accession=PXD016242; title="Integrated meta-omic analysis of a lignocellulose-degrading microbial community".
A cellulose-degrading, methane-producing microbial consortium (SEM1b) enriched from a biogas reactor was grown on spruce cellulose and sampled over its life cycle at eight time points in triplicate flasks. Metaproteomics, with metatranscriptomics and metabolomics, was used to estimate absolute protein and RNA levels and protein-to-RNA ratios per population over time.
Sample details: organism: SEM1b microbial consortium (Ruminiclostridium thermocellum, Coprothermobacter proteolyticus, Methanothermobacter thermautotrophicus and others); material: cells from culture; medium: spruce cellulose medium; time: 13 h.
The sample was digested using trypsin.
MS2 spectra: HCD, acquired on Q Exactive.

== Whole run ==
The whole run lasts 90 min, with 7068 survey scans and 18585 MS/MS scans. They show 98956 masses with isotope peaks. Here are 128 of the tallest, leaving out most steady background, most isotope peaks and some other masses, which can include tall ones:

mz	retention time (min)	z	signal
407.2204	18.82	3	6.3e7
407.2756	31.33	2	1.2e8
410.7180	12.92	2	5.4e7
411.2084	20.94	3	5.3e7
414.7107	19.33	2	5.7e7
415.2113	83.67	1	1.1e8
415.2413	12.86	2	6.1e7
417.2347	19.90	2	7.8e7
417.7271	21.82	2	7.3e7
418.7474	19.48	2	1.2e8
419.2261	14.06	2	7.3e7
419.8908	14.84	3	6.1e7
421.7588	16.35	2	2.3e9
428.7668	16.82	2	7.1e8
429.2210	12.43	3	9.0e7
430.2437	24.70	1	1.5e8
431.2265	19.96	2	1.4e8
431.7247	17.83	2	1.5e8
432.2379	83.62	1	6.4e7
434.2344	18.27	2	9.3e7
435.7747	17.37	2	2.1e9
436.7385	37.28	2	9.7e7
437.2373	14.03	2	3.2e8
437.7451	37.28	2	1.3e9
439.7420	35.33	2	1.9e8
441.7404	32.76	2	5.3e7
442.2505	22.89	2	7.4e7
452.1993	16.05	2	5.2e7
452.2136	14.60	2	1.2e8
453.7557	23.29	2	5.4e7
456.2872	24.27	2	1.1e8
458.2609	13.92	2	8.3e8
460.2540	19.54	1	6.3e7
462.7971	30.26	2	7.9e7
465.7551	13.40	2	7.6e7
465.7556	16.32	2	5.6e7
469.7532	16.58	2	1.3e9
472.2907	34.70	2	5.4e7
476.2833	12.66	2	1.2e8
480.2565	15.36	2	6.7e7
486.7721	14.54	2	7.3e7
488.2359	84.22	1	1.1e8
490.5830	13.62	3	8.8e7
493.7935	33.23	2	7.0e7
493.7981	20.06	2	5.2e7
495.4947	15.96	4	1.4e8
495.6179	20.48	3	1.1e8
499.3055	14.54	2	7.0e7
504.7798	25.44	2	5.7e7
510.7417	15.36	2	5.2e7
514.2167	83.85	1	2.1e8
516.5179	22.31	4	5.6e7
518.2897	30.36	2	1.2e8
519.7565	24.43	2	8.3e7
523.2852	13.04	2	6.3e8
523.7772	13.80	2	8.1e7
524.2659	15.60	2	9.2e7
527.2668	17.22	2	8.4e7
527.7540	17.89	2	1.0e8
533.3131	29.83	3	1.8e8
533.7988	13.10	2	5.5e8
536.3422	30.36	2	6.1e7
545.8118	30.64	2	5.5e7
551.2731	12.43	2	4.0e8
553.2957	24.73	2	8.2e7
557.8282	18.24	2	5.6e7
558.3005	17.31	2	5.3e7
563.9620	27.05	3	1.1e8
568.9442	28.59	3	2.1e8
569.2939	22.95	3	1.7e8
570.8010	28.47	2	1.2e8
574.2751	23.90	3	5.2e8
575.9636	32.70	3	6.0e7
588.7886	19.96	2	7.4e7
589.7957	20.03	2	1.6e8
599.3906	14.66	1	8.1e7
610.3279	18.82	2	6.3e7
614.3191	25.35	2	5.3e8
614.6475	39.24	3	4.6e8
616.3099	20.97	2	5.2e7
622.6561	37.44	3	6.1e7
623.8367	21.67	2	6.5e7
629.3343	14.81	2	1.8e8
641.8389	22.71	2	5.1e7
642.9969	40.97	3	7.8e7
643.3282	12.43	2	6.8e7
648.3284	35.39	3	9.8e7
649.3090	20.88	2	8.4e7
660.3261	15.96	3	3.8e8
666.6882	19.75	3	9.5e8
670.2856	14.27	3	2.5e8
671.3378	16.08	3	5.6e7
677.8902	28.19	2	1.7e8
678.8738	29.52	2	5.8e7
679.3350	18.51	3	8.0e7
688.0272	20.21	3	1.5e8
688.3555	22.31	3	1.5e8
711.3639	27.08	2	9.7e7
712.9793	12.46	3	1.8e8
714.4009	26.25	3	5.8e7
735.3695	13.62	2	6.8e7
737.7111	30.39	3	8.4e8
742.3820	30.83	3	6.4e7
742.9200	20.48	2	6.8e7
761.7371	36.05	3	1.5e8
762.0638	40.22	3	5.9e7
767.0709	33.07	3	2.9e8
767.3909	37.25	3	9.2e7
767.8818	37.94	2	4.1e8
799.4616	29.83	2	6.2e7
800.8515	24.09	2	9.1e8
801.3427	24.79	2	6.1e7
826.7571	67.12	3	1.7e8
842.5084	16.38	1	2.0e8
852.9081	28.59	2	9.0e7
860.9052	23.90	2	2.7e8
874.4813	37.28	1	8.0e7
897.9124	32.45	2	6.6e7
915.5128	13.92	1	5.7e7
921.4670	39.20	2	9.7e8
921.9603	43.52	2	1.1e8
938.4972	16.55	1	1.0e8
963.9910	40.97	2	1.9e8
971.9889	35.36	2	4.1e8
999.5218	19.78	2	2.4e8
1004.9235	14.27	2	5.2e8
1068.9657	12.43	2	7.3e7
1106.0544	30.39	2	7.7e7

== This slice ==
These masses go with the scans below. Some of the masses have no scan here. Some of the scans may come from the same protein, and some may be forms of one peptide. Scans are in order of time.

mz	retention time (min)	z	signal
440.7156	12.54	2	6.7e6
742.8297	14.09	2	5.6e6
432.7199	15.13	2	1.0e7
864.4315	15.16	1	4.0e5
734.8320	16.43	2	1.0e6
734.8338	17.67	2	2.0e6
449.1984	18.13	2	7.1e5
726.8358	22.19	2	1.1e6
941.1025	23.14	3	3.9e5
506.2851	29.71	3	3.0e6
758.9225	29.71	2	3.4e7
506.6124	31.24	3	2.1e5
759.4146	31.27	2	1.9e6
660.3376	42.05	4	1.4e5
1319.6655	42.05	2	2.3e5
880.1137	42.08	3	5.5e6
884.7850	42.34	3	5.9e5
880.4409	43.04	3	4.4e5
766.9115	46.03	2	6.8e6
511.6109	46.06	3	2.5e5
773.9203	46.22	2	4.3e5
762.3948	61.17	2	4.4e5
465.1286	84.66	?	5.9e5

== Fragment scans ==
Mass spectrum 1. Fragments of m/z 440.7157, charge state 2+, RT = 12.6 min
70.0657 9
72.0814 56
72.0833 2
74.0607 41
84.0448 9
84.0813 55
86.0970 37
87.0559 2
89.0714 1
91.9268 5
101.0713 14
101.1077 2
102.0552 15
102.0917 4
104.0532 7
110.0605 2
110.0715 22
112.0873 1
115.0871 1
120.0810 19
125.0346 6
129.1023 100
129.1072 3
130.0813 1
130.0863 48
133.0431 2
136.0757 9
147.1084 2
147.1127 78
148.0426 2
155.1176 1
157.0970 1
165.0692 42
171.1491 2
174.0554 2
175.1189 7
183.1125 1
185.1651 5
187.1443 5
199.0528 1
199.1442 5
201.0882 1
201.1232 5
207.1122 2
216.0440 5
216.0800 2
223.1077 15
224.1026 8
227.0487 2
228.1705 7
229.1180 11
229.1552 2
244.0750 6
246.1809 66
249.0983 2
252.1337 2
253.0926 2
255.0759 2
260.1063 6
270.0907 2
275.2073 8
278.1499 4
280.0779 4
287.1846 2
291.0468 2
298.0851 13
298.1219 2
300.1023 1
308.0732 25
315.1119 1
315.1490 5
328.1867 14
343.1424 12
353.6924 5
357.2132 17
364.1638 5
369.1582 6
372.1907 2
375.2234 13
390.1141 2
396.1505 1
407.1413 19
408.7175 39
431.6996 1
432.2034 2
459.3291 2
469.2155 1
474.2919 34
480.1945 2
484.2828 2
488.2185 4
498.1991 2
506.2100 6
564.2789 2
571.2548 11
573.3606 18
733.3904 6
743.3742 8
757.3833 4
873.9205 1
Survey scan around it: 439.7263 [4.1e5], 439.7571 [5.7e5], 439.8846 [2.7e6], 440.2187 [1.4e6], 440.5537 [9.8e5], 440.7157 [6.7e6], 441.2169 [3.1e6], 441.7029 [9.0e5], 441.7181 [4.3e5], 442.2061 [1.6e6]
Suggested sequence: M(ox)C(cam)VVEVK
Est. probability: 99%
Fragment annotation:
72.0814	imm. V
84.0448	imm. E-H2O
84.0813	imm. K-NH3
101.1077	imm. K
102.0552	imm. E
104.0532	imm. M
129.1023	y1-H2O
130.0863	y1-NH3
133.0431	imm. C(cam)
147.1127	y1
228.1705	y2-H2O
229.1552	y2-NH3
244.0750	b2-CH4SO
246.1809	y2
280.0779	a2
287.1846	y5++
308.0732	b2
328.1867	int VVE
343.1424	b3-CH4SO
357.2132	y3-H2O
375.2234	y3
407.1413	b3
408.7175	precursor-CH4SO++
432.2034	precursor-NH3++
474.2919	y4
488.2185	int C(cam)VVE
506.2100	b4
571.2548	b5-CH4SO
573.3606	y5
733.3904	y6

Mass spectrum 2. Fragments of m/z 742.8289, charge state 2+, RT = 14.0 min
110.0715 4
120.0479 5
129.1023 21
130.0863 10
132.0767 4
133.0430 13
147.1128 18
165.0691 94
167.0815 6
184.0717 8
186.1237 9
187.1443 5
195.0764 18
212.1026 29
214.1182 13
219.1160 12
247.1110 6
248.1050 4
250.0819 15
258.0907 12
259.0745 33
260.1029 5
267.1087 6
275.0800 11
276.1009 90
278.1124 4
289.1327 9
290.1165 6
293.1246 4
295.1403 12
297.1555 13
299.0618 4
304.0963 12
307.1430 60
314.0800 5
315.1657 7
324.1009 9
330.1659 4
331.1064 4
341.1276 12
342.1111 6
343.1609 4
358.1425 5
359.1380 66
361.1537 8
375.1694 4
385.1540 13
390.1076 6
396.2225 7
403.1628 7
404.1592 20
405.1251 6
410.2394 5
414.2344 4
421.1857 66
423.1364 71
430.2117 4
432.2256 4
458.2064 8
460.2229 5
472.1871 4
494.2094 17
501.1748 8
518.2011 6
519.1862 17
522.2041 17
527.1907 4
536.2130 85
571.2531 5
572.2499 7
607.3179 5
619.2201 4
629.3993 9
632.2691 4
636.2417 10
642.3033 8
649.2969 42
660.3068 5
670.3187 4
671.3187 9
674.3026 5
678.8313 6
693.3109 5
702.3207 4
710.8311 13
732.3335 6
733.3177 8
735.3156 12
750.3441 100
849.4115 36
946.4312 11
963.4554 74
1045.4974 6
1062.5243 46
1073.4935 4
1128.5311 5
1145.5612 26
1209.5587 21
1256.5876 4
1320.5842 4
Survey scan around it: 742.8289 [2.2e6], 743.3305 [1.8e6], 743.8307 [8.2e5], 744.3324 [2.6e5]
Suggested sequence: M(ox)QM(ox)VNVTIDNC(cam)K
Est. probability: 99%
Fragment annotation:
120.0479	a1
129.1023	y1-H2O
130.0863	y1-NH3
133.0430	imm. C(cam)
147.1128	y1
186.1237	int VN-CO
212.1026	b2-CH4SO
214.1182	int VN
219.1160	int M(ox)V-CO
247.1110	int M(ox)V
248.1050	a2
258.0907	b2-H2O
259.0745	b2-NH3
275.0800	int NC(cam)
276.1009	b2
289.1327	y2-H2O
290.1165	y2-NH3
297.1555	int NVT-H2O
307.1430	y2
315.1657	int NVT
330.1659	int TID
343.1609	int IDN
359.1380	b3-CH4SO
361.1537	int M(ox)VN
375.1694	int QM(ox)V
390.1076	int DNC(cam)
404.1592	y3-NH3
405.1251	b3-H2O
414.2344	int VNVT
421.1857	y3
423.1364	b3
458.2064	b4-CH4SO
460.2229	int M(ox)VNV
494.2094	a4
518.2011	y4-H2O
519.1862	y4-NH3
522.2041	b4
536.2130	y4
572.2499	b5-CH4SO
619.2201	b5-NH3
632.2691	y5-NH3
636.2417	b5
649.2969	y5
660.3068	y11-H2O++
671.3187	b6-CH4SO
710.8311	precursor-CH4SO++
732.3335	y6-H2O
733.3177	y6-NH3
735.3156	b6
750.3441	y6
849.4115	y7
946.4312	y8-NH3
963.4554	y8
1045.4974	y9-NH3
1062.5243	y9
1145.5612	y10-CH4SO
1209.5587	y10
1320.5842	y11-NH3

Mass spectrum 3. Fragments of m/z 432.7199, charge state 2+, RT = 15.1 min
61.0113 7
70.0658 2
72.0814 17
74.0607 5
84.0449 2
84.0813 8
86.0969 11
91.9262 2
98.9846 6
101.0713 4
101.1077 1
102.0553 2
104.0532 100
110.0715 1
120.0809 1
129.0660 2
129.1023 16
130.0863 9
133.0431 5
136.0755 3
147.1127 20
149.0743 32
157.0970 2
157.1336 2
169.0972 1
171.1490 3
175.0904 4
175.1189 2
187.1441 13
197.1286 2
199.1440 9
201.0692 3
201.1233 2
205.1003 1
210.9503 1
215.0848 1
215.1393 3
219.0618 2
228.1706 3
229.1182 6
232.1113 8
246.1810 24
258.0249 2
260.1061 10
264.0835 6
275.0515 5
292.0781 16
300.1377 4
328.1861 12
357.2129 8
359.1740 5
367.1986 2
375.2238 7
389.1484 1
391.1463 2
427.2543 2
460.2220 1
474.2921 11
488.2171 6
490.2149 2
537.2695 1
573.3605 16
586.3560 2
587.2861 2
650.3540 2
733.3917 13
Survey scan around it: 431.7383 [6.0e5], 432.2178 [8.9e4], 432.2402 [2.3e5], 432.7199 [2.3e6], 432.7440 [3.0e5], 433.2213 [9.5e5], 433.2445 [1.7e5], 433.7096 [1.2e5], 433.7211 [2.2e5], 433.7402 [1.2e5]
Relative to scan 1, this peptide measures about 15.99 Da lighter. Shared peaks include that scan's y1, y2, y3, y4, y5 and y6. Moved by the same mass: scan 1's b2 to 292.0781, b3 to 391.1463, b4 to 490.2149.
Suggested sequence: MC(cam)VVEVK
Est. probability: 99%
Fragment annotation:
72.0814	imm. V
84.0449	imm. E-H2O
84.0813	imm. K-NH3
101.1077	imm. K
102.0553	imm. E
104.0532	imm. M
129.1023	y1-H2O
130.0863	y1-NH3
133.0431	imm. C(cam)
147.1127	y1
171.1490	int VV-CO
199.1440	int VV
201.1233	int VE-CO
228.1706	y2-H2O
229.1182	int VE
232.1113	int C(cam)V-CO
246.1810	y2
260.1061	int C(cam)V
264.0835	a2
292.0781	b2
328.1861	int VVE
357.2129	y3-H2O
359.1740	int C(cam)VV
367.1986	y6++
375.2238	y3
391.1463	b3
427.2543	int VVEV
474.2921	y4
488.2171	int C(cam)VVE
490.2149	b4
573.3605	y5
733.3917	y6

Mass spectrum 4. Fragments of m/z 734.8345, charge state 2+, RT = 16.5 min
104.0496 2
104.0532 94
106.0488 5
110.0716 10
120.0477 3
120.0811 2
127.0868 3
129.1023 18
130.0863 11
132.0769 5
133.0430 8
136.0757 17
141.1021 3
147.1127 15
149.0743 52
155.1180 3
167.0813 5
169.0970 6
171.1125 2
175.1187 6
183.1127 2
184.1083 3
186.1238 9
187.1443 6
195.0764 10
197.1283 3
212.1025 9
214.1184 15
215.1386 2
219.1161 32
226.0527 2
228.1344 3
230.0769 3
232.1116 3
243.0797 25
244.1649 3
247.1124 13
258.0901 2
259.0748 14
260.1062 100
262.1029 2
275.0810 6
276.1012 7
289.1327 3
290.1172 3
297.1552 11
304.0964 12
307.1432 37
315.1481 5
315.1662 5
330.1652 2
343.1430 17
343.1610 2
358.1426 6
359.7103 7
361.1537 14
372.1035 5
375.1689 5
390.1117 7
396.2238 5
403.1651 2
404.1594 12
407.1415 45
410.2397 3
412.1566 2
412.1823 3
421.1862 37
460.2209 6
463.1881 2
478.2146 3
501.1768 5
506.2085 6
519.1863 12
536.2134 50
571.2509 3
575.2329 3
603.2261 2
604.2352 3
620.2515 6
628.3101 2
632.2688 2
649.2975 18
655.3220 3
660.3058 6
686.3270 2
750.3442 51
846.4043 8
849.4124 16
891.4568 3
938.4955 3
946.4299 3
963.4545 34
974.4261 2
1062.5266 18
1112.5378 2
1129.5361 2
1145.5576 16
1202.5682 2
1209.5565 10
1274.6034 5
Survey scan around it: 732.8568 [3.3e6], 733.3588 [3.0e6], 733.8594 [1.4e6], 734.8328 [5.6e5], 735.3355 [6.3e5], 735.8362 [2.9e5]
Against scan 2, this peptide measures about 15.99 Da lighter. Shared peaks include that scan's y3, y4, y5, y6, y7, y8, y9 and y10. Shifted by that mass: that scan's b2 to 260.1062, b3 to 407.1415, b4 to 506.2085, b5 to 620.2515.
Suggested sequence: MQM(ox)VNVTIDNC(cam)K
Est. probability: 98%
Fragment annotation:
104.0532	imm. M
129.1023	y1-H2O
130.0863	y1-NH3
133.0430	imm. C(cam)
147.1127	y1
186.1238	int VN-CO
187.1443	int TI-CO
197.1283	int TI-H2O
214.1184	int VN
215.1386	int TI
219.1161	int M(ox)V-CO
230.0769	int DN
232.1116	a2
243.0797	b2-NH3
247.1124	int M(ox)V
260.1062	b2
275.0810	int NC(cam)
276.1012	int QM(ox)
289.1327	y2-H2O
290.1172	y2-NH3
297.1552	int NVT-H2O
307.1432	y2
315.1662	int NVT
330.1652	int TID
343.1430	b3-CH4SO
343.1610	int IDN
361.1537	int M(ox)VN
375.1689	int QM(ox)V
390.1117	b3-NH3
404.1594	y3-NH3
407.1415	b3
421.1862	y3
460.2209	int M(ox)VNV
478.2146	a4
506.2085	b4
519.1863	y4-NH3
536.2134	y4
603.2261	b5-NH3
620.2515	b5
632.2688	y5-NH3
649.2975	y5
655.3220	b6-CH4SO
660.3058	y11-H2O++
750.3442	y6
849.4124	y7
946.4299	y8-NH3
963.4545	y8
1062.5266	y9
1145.5576	y10-CH4SO
1209.5565	y10

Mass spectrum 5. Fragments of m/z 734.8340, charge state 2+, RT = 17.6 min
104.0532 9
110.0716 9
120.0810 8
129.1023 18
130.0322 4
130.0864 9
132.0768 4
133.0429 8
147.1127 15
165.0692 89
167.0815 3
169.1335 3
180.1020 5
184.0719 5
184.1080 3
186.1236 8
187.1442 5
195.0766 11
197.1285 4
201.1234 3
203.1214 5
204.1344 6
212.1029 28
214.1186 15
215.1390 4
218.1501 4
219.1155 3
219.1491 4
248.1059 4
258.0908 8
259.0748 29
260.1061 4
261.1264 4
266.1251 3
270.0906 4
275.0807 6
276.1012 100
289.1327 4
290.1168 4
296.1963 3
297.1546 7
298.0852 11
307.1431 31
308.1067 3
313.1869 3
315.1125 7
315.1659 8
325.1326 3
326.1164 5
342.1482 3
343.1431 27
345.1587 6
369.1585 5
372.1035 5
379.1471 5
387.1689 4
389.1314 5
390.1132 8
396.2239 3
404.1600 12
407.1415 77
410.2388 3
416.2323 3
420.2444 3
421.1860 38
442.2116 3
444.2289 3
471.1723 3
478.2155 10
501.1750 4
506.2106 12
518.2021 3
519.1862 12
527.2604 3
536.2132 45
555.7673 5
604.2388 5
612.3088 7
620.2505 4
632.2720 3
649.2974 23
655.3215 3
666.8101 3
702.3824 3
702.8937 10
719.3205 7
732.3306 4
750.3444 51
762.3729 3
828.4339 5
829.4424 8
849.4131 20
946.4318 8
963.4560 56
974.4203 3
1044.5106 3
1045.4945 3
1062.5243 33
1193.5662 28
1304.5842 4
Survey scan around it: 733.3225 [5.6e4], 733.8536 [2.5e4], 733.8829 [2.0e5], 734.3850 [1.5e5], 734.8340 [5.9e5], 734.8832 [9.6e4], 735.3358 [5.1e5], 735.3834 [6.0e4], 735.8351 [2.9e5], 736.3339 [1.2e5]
The same precursor as scan 4. A modification may sit on another residue here, which would move the fragments between the two sites. Recurring here: that scan's y2, y3, y4, y5, y6, y7, y8 and y9.
Suggested sequence: M(ox)QMVNVTIDNC(cam)K
Est. probability: 99%
Fragment annotation:
104.0532	imm. M
129.1023	y1-H2O
130.0864	y1-NH3
133.0429	imm. C(cam)
147.1127	y1
186.1236	int VN-CO
187.1442	int TI-CO
197.1285	int TI-H2O
201.1234	int VT
212.1029	b2-CH4SO
214.1186	int VN
215.1390	int TI
248.1059	a2
258.0908	b2-H2O
259.0748	b2-NH3
260.1061	int QM
275.0807	int NC(cam)
276.1012	b2
289.1327	y2-H2O
290.1168	y2-NH3
297.1546	int NVT-H2O
307.1431	y2
313.1869	int VNV
315.1659	int NVT
343.1431	b3-CH4SO
345.1587	int MVN
379.1471	a3
389.1314	b3-H2O
390.1132	b3-NH3
404.1600	y3-NH3
407.1415	b3
421.1860	y3
442.2116	b4-CH4SO
444.2289	int MVNV
478.2155	a4
506.2106	b4
518.2021	y4-H2O
519.1862	y4-NH3
536.2132	y4
620.2505	b5
632.2720	y5-NH3
649.2974	y5
655.3215	b6-CH4SO
719.3205	b6
732.3306	y6-H2O
750.3444	y6
849.4131	y7
946.4318	y8-NH3
963.4560	y8
1044.5106	y9-H2O
1045.4945	y9-NH3
1062.5243	y9
1193.5662	y10

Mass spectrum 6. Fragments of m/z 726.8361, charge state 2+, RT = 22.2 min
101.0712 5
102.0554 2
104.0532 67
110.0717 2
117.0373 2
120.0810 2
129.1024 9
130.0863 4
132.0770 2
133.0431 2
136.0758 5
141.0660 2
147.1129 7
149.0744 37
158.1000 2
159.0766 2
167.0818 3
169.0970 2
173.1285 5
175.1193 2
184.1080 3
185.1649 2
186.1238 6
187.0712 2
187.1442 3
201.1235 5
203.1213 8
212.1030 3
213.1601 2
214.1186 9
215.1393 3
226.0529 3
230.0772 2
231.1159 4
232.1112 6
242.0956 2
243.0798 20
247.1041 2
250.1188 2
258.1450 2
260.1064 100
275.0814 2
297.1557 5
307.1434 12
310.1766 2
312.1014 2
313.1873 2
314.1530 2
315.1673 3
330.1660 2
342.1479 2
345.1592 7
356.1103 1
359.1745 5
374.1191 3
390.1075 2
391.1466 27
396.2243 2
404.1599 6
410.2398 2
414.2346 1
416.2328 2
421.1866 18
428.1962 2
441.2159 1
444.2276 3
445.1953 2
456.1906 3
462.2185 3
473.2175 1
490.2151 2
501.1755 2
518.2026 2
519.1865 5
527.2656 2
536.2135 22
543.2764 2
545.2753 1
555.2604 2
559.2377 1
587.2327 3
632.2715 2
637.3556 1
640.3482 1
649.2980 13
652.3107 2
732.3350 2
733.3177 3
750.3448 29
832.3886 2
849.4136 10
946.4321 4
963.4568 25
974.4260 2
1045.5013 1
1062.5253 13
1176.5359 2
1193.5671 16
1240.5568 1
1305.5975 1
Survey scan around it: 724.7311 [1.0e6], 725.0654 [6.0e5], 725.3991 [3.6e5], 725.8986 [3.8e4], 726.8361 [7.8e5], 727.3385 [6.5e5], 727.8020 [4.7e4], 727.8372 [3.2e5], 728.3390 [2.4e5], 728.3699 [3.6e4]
Against scan 5, this peptide measures about 16.00 Da lighter. Shared peaks include that scan's y3, y4, y5, y6, y7, y8, y9 and y10. Moved by the same mass: scan 5's b2 to 260.1064, b3 to 391.1466, b4 to 490.2151.
Suggested sequence: MQMVNVTIDNC(cam)K
Est. probability: 99%
Fragment annotation:
101.0712	imm. Q
104.0532	imm. M
129.1024	y1-H2O
130.0863	y1-NH3
133.0431	imm. C(cam)
147.1129	y1
173.1285	int VT-CO
186.1238	int VN-CO
187.1442	int TI-CO
201.1235	int VT
203.1213	int MV-CO
214.1186	int VN
215.1393	int TI
230.0772	int DN
231.1159	int MV
232.1112	a2
242.0956	b2-H2O
243.0798	b2-NH3
260.1064	b2
275.0814	int NC(cam)
297.1557	int NVT-H2O
307.1434	y2
313.1873	int VNV
315.1673	int NVT
330.1660	int TID
345.1592	int MVN
359.1745	int QMV
374.1191	b3-NH3
390.1075	int DNC(cam)
391.1466	b3
404.1599	y3-NH3
414.2346	int VNVT
421.1866	y3
444.2276	int MVNV
462.2185	a4
473.2175	int QMVN
490.2151	b4
518.2026	y4-H2O
519.1865	y4-NH3
536.2135	y4
587.2327	b5-NH3
632.2715	y5-NH3
649.2980	y5
652.3107	y11-H2O++
732.3350	y6-H2O
733.3177	y6-NH3
750.3448	y6
832.3886	y7-NH3
849.4136	y7
946.4321	y8-NH3
963.4568	y8
1045.5013	y9-NH3
1062.5253	y9
1176.5359	y10-NH3
1193.5671	y10

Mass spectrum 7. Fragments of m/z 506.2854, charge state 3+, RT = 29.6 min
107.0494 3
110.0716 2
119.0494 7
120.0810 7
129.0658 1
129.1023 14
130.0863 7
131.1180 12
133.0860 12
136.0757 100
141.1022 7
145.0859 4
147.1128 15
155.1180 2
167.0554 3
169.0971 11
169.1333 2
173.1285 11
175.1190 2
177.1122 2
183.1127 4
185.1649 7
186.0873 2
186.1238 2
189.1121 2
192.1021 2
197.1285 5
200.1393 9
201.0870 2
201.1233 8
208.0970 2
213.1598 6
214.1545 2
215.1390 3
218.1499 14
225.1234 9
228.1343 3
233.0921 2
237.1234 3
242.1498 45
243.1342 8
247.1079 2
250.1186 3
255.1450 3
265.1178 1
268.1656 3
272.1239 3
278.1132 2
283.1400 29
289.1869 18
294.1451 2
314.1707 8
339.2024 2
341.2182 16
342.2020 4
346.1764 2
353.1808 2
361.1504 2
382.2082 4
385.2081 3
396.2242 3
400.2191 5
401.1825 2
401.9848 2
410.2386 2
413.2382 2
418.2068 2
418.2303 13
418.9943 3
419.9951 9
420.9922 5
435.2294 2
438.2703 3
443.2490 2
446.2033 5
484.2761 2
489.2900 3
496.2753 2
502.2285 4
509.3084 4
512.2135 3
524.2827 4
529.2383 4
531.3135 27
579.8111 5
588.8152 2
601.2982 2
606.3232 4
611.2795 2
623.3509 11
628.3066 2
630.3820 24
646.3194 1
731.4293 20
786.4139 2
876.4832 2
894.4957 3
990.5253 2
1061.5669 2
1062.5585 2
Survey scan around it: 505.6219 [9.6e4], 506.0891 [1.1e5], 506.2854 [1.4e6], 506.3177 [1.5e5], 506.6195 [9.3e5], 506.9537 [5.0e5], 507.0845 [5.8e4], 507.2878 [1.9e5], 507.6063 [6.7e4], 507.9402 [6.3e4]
Suggested sequence: IQVPANYTVLEAAK
Est. probability: 99%
Fragment annotation:
129.1023	y1-H2O
130.0863	y1-NH3
136.0757	imm. Y
141.1022	int PA-CO
147.1128	y1
169.0971	int PA
169.1333	int VP-CO
185.1649	int VL-CO
186.0873	int AN
197.1285	int VP
200.1393	y2-H2O
201.0870	int EA
201.1233	y2-NH3
213.1598	int VL
214.1545	a2
215.1390	int LE-CO
218.1499	y2
225.1234	b2-NH3
228.1343	int QV
237.1234	int YT-CO
242.1498	b2
243.1342	int LE
247.1079	int YT-H2O
250.1186	int NY-CO
265.1178	int YT
268.1656	int VPA
272.1239	int EAA
278.1132	int NY
283.1400	int PAN
289.1869	y3
314.1707	int LEA
341.2182	b3
342.2020	int VLE
382.2082	int VPAN
385.2081	int LEAA
396.2242	int QVPA
400.2191	y4-H2O
413.2382	int VLEA
418.2303	y4
438.2703	b4
443.2490	int TVLE
446.2033	int PANY
509.3084	b5
531.3135	y5
579.8111	y11-H2O++
588.8152	y11++
606.3232	b6-NH3
623.3509	b6
630.3820	y6
646.3194	int PANYTV
731.4293	y7
786.4139	b7
876.4832	y8-H2O
894.4957	y8
990.5253	y9-H2O
1061.5669	y10-H2O

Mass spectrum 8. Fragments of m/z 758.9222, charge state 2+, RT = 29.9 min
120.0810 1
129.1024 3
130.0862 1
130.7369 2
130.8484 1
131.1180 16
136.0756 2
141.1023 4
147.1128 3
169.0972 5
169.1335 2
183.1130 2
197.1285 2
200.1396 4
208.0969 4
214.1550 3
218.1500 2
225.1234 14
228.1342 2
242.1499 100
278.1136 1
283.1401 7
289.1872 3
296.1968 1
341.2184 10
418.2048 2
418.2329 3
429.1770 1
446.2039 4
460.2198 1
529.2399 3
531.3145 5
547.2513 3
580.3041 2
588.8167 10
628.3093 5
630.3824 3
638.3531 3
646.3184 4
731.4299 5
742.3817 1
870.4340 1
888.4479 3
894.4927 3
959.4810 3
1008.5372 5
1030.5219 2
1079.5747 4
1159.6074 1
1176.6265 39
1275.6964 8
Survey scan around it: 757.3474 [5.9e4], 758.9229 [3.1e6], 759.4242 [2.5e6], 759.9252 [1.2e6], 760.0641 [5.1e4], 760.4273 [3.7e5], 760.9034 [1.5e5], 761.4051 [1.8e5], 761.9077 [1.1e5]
Same neutral mass as scan 7, in a different charge state and at about the same time. Recurring here: scan 7's y2, y3, y4, y5, y6, y7, y8 and y11++.
Suggested sequence: IQVPANYTVLEAAK
Est. probability: 99%
Fragment annotation:
129.1024	y1-H2O
130.0862	y1-NH3
136.0756	imm. Y
141.1023	int PA-CO
147.1128	y1
169.0972	int PA
169.1335	int VP-CO
197.1285	int VP
200.1396	y2-H2O
214.1550	a2
218.1500	y2
225.1234	b2-NH3
228.1342	int QV
242.1499	b2
278.1136	int NY
283.1401	int PAN
289.1872	y3
341.2184	b3
418.2329	y4
446.2039	int PANY
531.3145	y5
547.2513	int PANYT
580.3041	y11-NH3++
588.8167	y11++
630.3824	y6
638.3531	y12++
646.3184	int PANYTV
731.4299	y7
870.4340	b8-NH3
894.4927	y8
1008.5372	y9
1079.5747	y10
1159.6074	y11-NH3
1176.6265	y11
1275.6964	y12

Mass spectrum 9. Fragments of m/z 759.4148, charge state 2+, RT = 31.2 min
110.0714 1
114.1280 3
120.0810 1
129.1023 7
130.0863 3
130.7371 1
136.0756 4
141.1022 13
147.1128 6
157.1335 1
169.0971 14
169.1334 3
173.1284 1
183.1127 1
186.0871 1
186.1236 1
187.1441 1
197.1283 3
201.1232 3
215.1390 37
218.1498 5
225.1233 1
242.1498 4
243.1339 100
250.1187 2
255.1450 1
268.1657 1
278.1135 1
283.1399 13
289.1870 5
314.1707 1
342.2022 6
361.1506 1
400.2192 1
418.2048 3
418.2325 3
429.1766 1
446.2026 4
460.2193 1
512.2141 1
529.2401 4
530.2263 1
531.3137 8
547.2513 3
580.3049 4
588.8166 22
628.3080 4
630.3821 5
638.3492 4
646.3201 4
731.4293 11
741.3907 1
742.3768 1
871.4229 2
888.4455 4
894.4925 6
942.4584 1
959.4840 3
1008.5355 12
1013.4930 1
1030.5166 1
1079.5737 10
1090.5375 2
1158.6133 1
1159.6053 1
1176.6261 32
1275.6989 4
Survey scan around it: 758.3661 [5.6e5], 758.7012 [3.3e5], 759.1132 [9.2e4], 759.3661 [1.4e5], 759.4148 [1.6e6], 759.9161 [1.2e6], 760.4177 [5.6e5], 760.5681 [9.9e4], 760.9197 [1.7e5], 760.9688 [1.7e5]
Relative to scan 7, this peptide measures about 0.98 Da heavier. The peaks in common include scan 7's y2, y3, y4, y5, y6, y7, y8 and y11++. Moved by the same mass: scan 7's b2 to 243.1339, b3 to 342.2022.
Suggested sequence: IQ(deam)VPANYTVLEAAK
Est. probability: 98%
Fragment annotation:
129.1023	y1-H2O
130.0863	y1-NH3
136.0756	imm. Y
141.1022	int PA-CO
147.1128	y1
169.0971	int PA
169.1334	int VP-CO
186.0871	int AN
197.1283	int VP
201.1232	y2-NH3
215.1390	a2
218.1498	y2
225.1233	b2-H2O
243.1339	b2
250.1187	int NY-CO
268.1657	int VPA
278.1135	int NY
283.1399	int PAN
289.1870	y3
314.1707	int LEA
342.2022	b3
400.2192	y4-H2O
418.2325	y4
446.2026	int PANY
531.3137	y5
547.2513	int PANYT
580.3049	y11-NH3++
588.8166	y11++
630.3821	y6
638.3492	y12++
646.3201	int PANYTV
731.4293	y7
871.4229	b8-NH3
888.4455	b8
894.4925	y8
1008.5355	y9
1079.5737	y10
1158.6133	y11-H2O
1159.6053	y11-NH3
1176.6261	y11
1275.6989	y12

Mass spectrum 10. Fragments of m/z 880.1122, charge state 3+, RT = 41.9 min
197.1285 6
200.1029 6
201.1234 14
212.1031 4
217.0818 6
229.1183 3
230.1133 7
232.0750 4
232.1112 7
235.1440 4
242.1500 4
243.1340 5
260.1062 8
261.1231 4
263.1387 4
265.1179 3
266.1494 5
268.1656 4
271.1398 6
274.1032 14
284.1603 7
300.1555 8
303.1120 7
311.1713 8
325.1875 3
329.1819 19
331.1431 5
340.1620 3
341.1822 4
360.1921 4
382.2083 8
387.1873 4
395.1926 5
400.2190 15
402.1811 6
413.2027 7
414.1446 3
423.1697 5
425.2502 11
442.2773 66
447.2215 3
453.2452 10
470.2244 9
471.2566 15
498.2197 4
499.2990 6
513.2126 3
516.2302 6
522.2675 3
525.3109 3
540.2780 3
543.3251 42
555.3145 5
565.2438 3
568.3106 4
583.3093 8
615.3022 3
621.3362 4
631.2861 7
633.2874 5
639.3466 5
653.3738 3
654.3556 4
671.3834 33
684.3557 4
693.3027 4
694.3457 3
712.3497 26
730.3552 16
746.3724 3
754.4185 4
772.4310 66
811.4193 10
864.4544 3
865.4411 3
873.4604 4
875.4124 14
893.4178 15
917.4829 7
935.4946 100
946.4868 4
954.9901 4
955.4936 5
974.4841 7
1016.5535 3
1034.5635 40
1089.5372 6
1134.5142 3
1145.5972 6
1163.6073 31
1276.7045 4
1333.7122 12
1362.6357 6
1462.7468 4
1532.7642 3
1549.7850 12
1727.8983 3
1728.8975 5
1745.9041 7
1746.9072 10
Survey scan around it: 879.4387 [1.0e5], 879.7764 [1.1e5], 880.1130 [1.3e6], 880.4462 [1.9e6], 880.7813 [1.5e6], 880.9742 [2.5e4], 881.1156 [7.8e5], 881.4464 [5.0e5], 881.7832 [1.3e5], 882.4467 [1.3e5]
Suggested sequence: SLQAAC(cam)VYPVSEGLEVYTQTPAVR
Est. probability: 99%
Fragment annotation:
197.1285	int PV
200.1029	int QA
201.1234	b2
212.1031	int TQ-H2O
217.0818	int SE
229.1183	int EV
230.1133	int TQ
232.0750	int AC(cam)
232.1112	int C(cam)V-CO
235.1440	int VY-CO
242.1500	int LQ
243.1340	int LE
260.1062	int C(cam)V
261.1231	int YP
263.1387	int VY
265.1179	int YT
266.1494	int PVS-H2O
268.1656	int PAV
271.1398	int QAA
274.1032	int SEG
284.1603	int PVS
300.1555	int EGL
303.1120	int AAC(cam)
311.1713	b3-H2O
329.1819	b3
331.1431	int AC(cam)V
360.1921	int VYP
382.2083	b4-H2O
387.1873	int SEGL
400.2190	b4
402.1811	int AAC(cam)V
413.2027	int PVSE
423.1697	int C(cam)VY
425.2502	y4-NH3
442.2773	y4
447.2215	int YPVS
453.2452	b5-H2O
470.2244	int PVSEG
471.2566	b5
525.3109	y5-H2O
543.3251	y5
583.3093	int PVSEGL
631.2861	b6
653.3738	y6-H2O
654.3556	y6-NH3
671.3834	y6
712.3497	b7-H2O
730.3552	b7
754.4185	y7-H2O
772.4310	y7
864.4544	y16-H2O++
873.4604	y16++
875.4124	b8-H2O
893.4178	b8
917.4829	y8-H2O
935.4946	y8
954.9901	y17++
955.4936	y17++ M+1
1016.5535	y9-H2O
1034.5635	y9
1089.5372	b10
1145.5972	y10-H2O
1163.6073	y10
1333.7122	y12
1362.6357	b13
1462.7468	y13
1532.7642	y14-NH3
1549.7850	y14
1727.8983	y16-H2O
1728.8975	y16-H2O M+1
1745.9041	y16
1746.9072	y16 M+1

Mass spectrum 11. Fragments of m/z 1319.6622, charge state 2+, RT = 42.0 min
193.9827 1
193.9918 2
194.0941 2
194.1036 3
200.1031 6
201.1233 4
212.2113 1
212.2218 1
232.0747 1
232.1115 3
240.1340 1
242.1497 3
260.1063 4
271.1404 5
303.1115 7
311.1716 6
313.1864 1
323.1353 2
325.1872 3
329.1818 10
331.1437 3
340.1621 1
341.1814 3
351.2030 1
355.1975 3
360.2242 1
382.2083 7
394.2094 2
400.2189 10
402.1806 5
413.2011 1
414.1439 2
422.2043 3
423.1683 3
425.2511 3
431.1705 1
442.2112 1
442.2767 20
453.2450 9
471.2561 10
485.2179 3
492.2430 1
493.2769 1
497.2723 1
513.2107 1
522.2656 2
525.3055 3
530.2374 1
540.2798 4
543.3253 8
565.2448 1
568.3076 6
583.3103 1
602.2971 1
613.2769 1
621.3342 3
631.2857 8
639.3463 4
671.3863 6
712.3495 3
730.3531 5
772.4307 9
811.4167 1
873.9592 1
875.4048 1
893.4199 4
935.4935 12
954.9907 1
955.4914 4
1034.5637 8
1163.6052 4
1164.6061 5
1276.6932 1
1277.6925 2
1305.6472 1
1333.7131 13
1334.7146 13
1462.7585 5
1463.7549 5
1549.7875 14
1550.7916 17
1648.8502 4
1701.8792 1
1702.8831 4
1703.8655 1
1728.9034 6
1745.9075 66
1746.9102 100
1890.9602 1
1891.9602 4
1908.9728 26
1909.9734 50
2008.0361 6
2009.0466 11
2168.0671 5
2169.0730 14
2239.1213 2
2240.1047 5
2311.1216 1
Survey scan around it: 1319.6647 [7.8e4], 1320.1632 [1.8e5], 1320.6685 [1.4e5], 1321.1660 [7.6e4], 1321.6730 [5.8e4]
Same neutral mass as scan 10, at another charge and at about the same time. The peaks in common include that scan's y8, y9, y10, y12, y13, y14, y16 and y17++.
Suggested sequence: SLQAAC(cam)VYPVSEGLEVYTQTPAVR
Est. probability: 99%
Fragment annotation:
200.1031	int QA
201.1233	b2
232.0747	int AC(cam)
232.1115	int C(cam)V-CO
242.1497	int LQ
260.1063	int C(cam)V
271.1404	int QAA
303.1115	int AAC(cam)
311.1716	b3-H2O
313.1864	int LQA
329.1818	b3
331.1437	int AC(cam)V
382.2083	b4-H2O
400.2189	b4
402.1806	int AAC(cam)V
413.2011	int PVSE
423.1683	int C(cam)VY
425.2511	y4-NH3
431.1705	int QAAC(cam)
442.2767	y4
453.2450	b5-H2O
471.2561	b5
492.2430	int VYTQ
543.3253	y5
583.3103	int PVSEGL
613.2769	b6-H2O
631.2857	b6
671.3863	y6
712.3495	b7-H2O
730.3531	b7
772.4307	y7
875.4048	b8-H2O
893.4199	b8
935.4935	y8
954.9907	y17++
1034.5637	y9
1163.6052	y10
1164.6061	y10 M+1
1276.6932	y11
1333.7131	y12
1334.7146	y12 M+1
1462.7585	y13
1463.7549	y13 M+1
1549.7875	y14
1550.7916	y14 M+1
1648.8502	y15
1745.9075	y16
1746.9102	y16 M+1
1890.9602	y17-H2O
1908.9728	y17
1909.9734	y17 M+1
2008.0361	y18
2009.0466	y18 M+1
2168.0671	y19
2239.1213	y20

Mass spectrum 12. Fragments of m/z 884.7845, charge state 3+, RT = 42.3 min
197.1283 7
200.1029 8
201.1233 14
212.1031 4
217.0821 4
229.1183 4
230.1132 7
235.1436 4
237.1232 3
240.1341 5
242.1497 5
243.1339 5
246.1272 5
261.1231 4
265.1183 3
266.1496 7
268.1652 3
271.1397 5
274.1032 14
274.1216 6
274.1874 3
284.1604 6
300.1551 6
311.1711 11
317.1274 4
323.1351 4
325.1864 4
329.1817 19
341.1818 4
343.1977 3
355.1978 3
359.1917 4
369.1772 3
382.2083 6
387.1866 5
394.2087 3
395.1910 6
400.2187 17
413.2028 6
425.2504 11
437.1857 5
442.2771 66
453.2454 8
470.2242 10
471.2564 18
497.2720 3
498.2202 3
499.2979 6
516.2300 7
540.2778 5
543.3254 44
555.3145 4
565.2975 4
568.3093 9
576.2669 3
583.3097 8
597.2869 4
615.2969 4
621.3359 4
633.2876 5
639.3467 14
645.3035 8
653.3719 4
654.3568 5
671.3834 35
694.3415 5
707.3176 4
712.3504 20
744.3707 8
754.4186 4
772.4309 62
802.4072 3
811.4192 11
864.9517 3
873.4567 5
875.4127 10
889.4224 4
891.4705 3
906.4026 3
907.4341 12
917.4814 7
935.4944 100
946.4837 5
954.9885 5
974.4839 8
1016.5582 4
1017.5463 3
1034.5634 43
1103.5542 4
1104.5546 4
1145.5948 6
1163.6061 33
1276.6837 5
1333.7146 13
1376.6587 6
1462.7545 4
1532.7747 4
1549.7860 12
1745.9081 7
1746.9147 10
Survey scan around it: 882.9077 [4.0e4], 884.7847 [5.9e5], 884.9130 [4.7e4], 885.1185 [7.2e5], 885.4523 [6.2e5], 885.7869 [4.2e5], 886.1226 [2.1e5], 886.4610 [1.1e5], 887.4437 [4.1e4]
Against scan 10, this peptide measures about 14.02 Da heavier. Recurring here: scan 10's y9, y10, y12, y13, y14, y16, y16++ and y17++. Shifted by that mass: that scan's b6 to 645.3035, b7 to 744.3707, b8 to 907.4341, b10 to 1103.5542, b13 to 1376.6587.
Suggested sequence: SLQAAC(pam)VYPVSEGLEVYTQTPAVR
Est. probability: 90%
Fragment annotation:
197.1283	int PV
200.1029	int QA
201.1233	b2
212.1031	int TQ-H2O
217.0821	int SE
229.1183	int EV
230.1132	int TQ
237.1232	int YT-CO
242.1497	int LQ
243.1339	int LE
246.1272	int C(pam)V-CO
261.1231	int YP
265.1183	int YT
266.1496	int PVS-H2O
268.1652	int PAV
271.1397	int QAA
274.1032	int SEG
274.1216	int C(pam)V
274.1874	y2
284.1604	int PVS
300.1551	int EGL
311.1711	b3-H2O
317.1274	int AAC(pam)
329.1817	b3
382.2083	b4-H2O
387.1866	int SEGL
400.2187	b4
413.2028	int PVSE
425.2504	y4-NH3
437.1857	int C(pam)VY
442.2771	y4
453.2454	b5-H2O
470.2242	int PVSEG
471.2564	b5
543.3254	y5
583.3097	int PVSEGL
645.3035	b6
653.3719	y6-H2O
654.3568	y6-NH3
671.3834	y6
744.3707	b7
754.4186	y7-H2O
772.4309	y7
864.9517	y16-NH3++
873.4567	y16++
889.4224	b8-H2O
907.4341	b8
917.4814	y8-H2O
935.4944	y8
946.4837	y17-NH3++
954.9885	y17++
1016.5582	y9-H2O
1034.5634	y9
1103.5542	b10
1104.5546	b10 M+1
1145.5948	y10-H2O
1163.6061	y10
1276.6837	y11
1333.7146	y12
1376.6587	b13
1462.7545	y13
1549.7860	y14
1745.9081	y16
1746.9147	y16 M+1

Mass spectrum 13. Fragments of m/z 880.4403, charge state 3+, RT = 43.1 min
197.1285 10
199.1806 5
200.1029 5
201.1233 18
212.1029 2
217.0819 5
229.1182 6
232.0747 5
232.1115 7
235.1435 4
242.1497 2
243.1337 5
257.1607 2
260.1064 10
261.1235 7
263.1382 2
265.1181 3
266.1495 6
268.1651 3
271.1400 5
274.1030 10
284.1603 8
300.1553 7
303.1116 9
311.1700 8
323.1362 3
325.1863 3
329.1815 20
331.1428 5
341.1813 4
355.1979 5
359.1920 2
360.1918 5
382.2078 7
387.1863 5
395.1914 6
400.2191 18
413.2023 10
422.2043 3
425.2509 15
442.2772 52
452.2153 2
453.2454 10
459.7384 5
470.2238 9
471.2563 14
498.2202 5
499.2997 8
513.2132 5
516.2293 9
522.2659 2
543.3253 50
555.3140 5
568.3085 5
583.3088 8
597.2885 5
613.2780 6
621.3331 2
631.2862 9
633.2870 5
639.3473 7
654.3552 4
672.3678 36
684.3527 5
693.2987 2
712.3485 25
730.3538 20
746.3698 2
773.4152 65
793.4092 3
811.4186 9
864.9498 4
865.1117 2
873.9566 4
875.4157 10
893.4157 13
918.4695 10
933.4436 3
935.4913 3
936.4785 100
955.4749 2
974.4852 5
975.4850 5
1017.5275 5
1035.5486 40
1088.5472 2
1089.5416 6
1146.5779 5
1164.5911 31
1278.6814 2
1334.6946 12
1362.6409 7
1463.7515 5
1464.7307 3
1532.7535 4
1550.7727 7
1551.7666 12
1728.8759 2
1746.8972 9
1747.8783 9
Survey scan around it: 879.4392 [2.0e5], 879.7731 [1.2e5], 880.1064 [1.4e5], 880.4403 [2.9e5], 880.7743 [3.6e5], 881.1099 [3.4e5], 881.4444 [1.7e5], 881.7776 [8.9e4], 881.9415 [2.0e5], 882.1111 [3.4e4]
Compared with scan 10, this peptide measures about 0.98 Da heavier. The peaks in common include that scan's b5, b6, b7, b8, b10, b13, y4 and y5. Shifted by that mass: scan 10's y6 to 672.3678, y7 to 773.4152, y8 to 936.4785, y9 to 1035.5486, y10 to 1164.5911.
Suggested sequence: SLQAAC(cam)VYPVSEGLEVYTQ(deam)TPAVR
Est. probability: 99%
Fragment annotation:
197.1285	int PV
200.1029	int QA
201.1233	b2
217.0819	int SE
229.1182	int EV
232.0747	int AC(cam)
232.1115	int C(cam)V-CO
235.1435	int VY-CO
242.1497	int LQ
243.1337	int LE
257.1607	y2-NH3
260.1064	int C(cam)V
261.1235	int YP
263.1382	int VY
265.1181	int YT
266.1495	int PVS-H2O
268.1651	int PAV
271.1400	int QAA
274.1030	int SEG
284.1603	int PVS
300.1553	int EGL
303.1116	int AAC(cam)
311.1700	b3-H2O
329.1815	b3
331.1428	int AC(cam)V
360.1918	int VYP
382.2078	b4-H2O
387.1863	int SEGL
400.2191	b4
413.2023	int PVSE
425.2509	y4-NH3
442.2772	y4
453.2454	b5-H2O
459.7384	y8-H2O++
470.2238	int PVSEG
471.2563	b5
543.3253	y5
583.3088	int PVSEGL
613.2780	b6-H2O
631.2862	b6
639.3473	y11++
654.3552	y6-H2O
672.3678	y6
712.3485	b7-H2O
730.3538	b7
773.4152	y7
864.9498	y16-H2O++
873.9566	y16++
875.4157	b8-H2O
893.4157	b8
918.4695	y8-H2O
936.4785	y8
955.4749	y17++
1017.5275	y9-H2O
1035.5486	y9
1089.5416	b10
1146.5779	y10-H2O
1164.5911	y10
1334.6946	y12
1362.6409	b13
1463.7515	y13
1532.7535	y14-H2O
1550.7727	y14
1551.7666	y14 M+1
1728.8759	y16-H2O
1746.8972	y16

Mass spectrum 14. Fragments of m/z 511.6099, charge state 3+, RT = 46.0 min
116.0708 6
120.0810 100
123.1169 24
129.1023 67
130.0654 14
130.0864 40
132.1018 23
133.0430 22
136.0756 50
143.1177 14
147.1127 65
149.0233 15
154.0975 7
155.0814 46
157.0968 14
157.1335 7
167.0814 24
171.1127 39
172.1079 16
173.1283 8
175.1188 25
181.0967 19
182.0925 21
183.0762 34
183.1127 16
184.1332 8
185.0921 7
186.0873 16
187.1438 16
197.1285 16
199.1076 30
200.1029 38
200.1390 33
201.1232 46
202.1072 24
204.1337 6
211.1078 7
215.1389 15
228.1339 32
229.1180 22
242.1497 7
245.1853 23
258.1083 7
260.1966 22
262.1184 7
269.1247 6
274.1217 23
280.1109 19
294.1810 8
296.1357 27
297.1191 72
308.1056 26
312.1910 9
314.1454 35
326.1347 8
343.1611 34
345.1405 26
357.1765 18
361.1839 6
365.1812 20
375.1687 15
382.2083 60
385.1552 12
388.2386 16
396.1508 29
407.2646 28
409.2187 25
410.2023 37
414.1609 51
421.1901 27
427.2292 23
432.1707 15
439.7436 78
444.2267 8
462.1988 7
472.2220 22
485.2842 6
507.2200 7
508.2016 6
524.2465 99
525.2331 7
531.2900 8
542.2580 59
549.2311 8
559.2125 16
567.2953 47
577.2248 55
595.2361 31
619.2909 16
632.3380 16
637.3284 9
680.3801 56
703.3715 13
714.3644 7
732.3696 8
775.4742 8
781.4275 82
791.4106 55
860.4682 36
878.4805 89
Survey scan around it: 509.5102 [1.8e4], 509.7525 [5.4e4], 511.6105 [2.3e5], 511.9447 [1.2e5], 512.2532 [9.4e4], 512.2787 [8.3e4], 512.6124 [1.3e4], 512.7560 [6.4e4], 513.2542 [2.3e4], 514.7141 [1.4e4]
Suggested sequence: QANIDIPTLC(cam)FLK
Est. probability: 99%
Fragment annotation:
120.0810	imm. F
129.1023	y1-H2O
130.0864	y1-NH3
133.0430	imm. C(cam)
147.1127	y1
171.1127	int PT-CO
172.1079	a2
181.0967	int PT-H2O
182.0925	b2-H2O
183.0762	b2-NH3
186.0873	int AN
187.1438	int TL-CO
197.1285	int TL-H2O
199.1076	int PT
200.1029	b2
200.1390	int NI-CO
201.1232	int ID-CO
204.1337	y3++
215.1389	int TL
228.1339	int NI
229.1180	int ID
260.1966	y2
274.1217	int LC(cam)
280.1109	int C(cam)F-CO
294.1810	int IPT-H2O
296.1357	b3-H2O
297.1191	b3-NH3
308.1056	int C(cam)F
312.1910	int IPT
314.1454	b3
343.1611	int NID
375.1687	int TLC(cam)
382.2083	y6-H2O++
407.2646	y3
409.2187	b4-H2O
410.2023	b4-NH3
421.1901	int LC(cam)F
427.2292	b4
439.7436	y7++
472.2220	int PTLC(cam)
524.2465	b5-H2O
525.2331	b5-NH3
542.2580	b5
567.2953	y4
619.2909	int PTLC(cam)F
637.3284	b6-H2O
680.3801	y5
732.3696	int PTLC(cam)FL
781.4275	y6
860.4682	y7-H2O
878.4805	y7

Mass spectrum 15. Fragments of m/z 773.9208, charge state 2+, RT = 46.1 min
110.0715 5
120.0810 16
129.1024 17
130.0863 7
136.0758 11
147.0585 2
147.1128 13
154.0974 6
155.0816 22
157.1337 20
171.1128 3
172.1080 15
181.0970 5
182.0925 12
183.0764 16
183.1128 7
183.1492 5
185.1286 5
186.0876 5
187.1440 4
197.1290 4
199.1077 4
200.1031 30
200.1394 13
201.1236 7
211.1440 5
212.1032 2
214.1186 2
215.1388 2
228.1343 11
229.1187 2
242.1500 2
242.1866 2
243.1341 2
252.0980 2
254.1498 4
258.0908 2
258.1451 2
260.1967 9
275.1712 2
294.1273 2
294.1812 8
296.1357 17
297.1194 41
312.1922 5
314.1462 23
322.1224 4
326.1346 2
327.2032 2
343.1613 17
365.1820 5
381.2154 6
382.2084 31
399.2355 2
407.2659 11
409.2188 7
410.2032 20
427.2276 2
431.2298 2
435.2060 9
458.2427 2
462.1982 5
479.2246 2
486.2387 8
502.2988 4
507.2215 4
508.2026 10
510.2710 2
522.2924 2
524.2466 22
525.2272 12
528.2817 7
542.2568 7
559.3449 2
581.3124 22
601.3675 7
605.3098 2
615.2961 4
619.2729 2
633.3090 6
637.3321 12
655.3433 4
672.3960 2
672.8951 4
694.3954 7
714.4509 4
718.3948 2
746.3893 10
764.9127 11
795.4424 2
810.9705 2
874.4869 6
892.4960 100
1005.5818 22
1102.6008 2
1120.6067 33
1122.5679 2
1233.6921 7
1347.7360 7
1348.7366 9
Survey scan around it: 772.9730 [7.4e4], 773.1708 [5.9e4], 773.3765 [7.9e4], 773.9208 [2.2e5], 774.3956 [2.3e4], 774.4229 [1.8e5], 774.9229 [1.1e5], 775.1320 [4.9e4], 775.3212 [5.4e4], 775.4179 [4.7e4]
Compared with scan 14, this peptide measures about 14.02 Da heavier. Shared peaks include scan 14's b2, b3, b4, b5, y1, y2 and y3. Moved by the same mass: that scan's y4 to 581.3124, y5 to 694.3954, y6 to 795.4424, y7 to 892.4960.
Suggested sequence: QANIDIPTLC(pam)FLK
Est. probability: 75%
Other possibilities: another sequence or form (prob. 25%)
Fragment annotation:
120.0810	imm. F
129.1024	y1-H2O
130.0863	y1-NH3
147.1128	y1
171.1128	int PT-CO
172.1080	a2
181.0970	int PT-H2O
182.0925	b2-H2O
183.0764	b2-NH3
183.1492	int IP-CO
186.0876	int AN
187.1440	int TL-CO
197.1290	int TL-H2O
199.1077	int PT
200.1031	b2
200.1394	int NI-CO
201.1236	int ID-CO
211.1440	int IP
215.1388	int TL
228.1343	int NI
229.1187	int ID
242.1866	y2-H2O
260.1967	y2
294.1273	int C(pam)F-CO
294.1812	int IPT-H2O
296.1357	b3-H2O
297.1194	b3-NH3
312.1922	int IPT
314.1462	b3
322.1224	int C(pam)F
343.1613	int NID
399.2355	a4
407.2659	y3
409.2188	b4-H2O
410.2032	b4-NH3
427.2276	b4
435.2060	int LC(pam)F
486.2387	int PTLC(pam)
524.2466	b5-H2O
525.2272	b5-NH3
542.2568	b5
581.3124	y4
633.3090	int PTLC(pam)F
637.3321	b6-H2O
655.3433	b6
694.3954	y5
746.3893	int PTLC(pam)FL
764.9127	precursor-H2O++
795.4424	y6
874.4869	y7-H2O
892.4960	y7
1005.5818	y8
1102.6008	y9-H2O
1120.6067	y9
1122.5679	b10-H2O
1233.6921	y10
1347.7360	y11
1348.7366	y11 M+1

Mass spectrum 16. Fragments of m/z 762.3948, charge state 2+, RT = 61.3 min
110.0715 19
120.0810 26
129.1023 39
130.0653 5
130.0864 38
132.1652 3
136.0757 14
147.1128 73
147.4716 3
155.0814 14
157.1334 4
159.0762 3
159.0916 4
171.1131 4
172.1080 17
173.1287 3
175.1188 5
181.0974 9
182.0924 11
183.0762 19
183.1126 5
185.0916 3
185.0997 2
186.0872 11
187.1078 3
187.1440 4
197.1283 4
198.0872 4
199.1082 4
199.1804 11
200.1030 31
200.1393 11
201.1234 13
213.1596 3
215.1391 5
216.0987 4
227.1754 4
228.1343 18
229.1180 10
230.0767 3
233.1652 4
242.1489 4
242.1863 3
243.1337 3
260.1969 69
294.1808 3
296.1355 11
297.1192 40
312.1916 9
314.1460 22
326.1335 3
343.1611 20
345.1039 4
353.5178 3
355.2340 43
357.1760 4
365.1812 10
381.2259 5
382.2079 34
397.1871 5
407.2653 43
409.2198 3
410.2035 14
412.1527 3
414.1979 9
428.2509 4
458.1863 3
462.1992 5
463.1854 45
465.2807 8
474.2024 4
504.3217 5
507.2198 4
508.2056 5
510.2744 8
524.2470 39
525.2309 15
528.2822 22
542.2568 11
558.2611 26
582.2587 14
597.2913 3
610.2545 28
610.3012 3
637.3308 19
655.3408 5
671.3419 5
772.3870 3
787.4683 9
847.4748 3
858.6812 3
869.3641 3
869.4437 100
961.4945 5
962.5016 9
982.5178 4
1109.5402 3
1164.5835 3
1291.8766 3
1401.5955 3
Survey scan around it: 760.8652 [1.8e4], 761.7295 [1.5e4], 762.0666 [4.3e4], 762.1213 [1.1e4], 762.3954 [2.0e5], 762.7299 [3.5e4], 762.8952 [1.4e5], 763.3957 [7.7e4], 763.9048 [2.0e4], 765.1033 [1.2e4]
Compared with scan 14, this peptide measures about 9.03 Da lighter. The peaks in common include that scan's b2, b3, b5, y1, y2 and y3. Moved by the same mass: scan 14's y4 to 558.2611, y5 to 671.3419, y6 to 772.3870, y7 to 869.4437.
Suggested sequence: QANIDIPTLC(triox)FLK
Est. probability: 90%
Fragment annotation:
120.0810	imm. F
129.1023	y1-H2O
130.0864	y1-NH3
147.1128	y1
171.1131	int PT-CO
172.1080	a2
181.0974	int PT-H2O
182.0924	b2-H2O
183.0762	b2-NH3
186.0872	int AN
187.1440	int TL-CO
197.1283	int TL-H2O
199.1082	int PT
200.1030	b2
200.1393	int NI-CO
201.1234	int ID-CO
215.1391	int TL
228.1343	int NI
229.1180	int ID
242.1863	y2-H2O
260.1969	y2
294.1808	int IPT-H2O
296.1355	b3-H2O
297.1192	b3-NH3
312.1916	int IPT
314.1460	b3
343.1611	int NID
407.2653	y3
409.2198	b4-H2O
410.2035	b4-NH3
412.1527	int LC(triox)F
414.1979	int ANID
463.1854	int PTLC(triox)
524.2470	b5-H2O
525.2309	b5-NH3
542.2568	b5
558.2611	y4
610.2545	int PTLC(triox)F
637.3308	b6-H2O
655.3408	b6
671.3419	y5
772.3870	y6
869.4437	y7

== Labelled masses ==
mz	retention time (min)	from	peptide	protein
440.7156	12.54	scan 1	M(ox)C(cam)VVEVK	Hydrogenase, Fe-only (A3DCA1)
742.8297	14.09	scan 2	M(ox)QM(ox)VNVTIDNC(cam)K	Hydrogenase, Fe-only (A3DCA1)
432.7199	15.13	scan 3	MC(cam)VVEVK	Hydrogenase, Fe-only (A3DCA1)
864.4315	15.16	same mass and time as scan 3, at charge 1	MC(cam)VVEVK	Hydrogenase, Fe-only (A3DCA1)
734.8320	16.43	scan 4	MQM(ox)VNVTIDNC(cam)K	Hydrogenase, Fe-only (A3DCA1)
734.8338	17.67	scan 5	M(ox)QMVNVTIDNC(cam)K	Hydrogenase, Fe-only (A3DCA1)
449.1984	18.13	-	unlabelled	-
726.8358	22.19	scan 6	MQMVNVTIDNC(cam)K	Hydrogenase, Fe-only (A3DCA1)
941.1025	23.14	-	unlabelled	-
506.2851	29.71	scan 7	IQVPANYTVLEAAK	Hydrogenase, Fe-only (A3DCA1)
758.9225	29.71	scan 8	IQVPANYTVLEAAK	Hydrogenase, Fe-only (A3DCA1)
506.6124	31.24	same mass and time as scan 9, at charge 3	IQ(deam)VPANYTVLEAAK	Hydrogenase, Fe-only (A3DCA1)
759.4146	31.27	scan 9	IQ(deam)VPANYTVLEAAK	Hydrogenase, Fe-only (A3DCA1)
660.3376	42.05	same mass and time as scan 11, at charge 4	SLQAAC(cam)VYPVSEGLEVYTQTPAVR	Hydrogenase, Fe-only (A3DCA1)
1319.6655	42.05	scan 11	SLQAAC(cam)VYPVSEGLEVYTQTPAVR	Hydrogenase, Fe-only (A3DCA1)
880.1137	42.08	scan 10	SLQAAC(cam)VYPVSEGLEVYTQTPAVR	Hydrogenase, Fe-only (A3DCA1)
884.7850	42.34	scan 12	SLQAAC(pam)VYPVSEGLEVYTQTPAVR	Hydrogenase, Fe-only (A3DCA1)
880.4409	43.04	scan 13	SLQAAC(cam)VYPVSEGLEVYTQ(deam)TPAVR	Hydrogenase, Fe-only (A3DCA1)
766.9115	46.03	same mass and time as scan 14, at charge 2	QANIDIPTLC(cam)FLK	Hydrogenase, Fe-only (A3DCA1)
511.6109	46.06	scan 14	QANIDIPTLC(cam)FLK	Hydrogenase, Fe-only (A3DCA1)
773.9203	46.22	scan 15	QANIDIPTLC(pam)FLK (uncertain)	Hydrogenase, Fe-only (A3DCA1), if the peptide is right
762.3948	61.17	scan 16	QANIDIPTLC(triox)FLK	Hydrogenase, Fe-only (A3DCA1)
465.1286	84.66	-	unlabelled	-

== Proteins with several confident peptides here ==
- Scans 1, 2, 3, 4, 5, 6, 7, 8, 9, 10, 11, 12, 13, 14 and 16: 5 peptides of Hydrogenase, Fe-only (Cthe_0342, A3DCA1, Acetivibrio thermocellus). These scans cover residues 1-39, 49-55 and 59-82 of its 582 residues. Scan 15 may belong here too.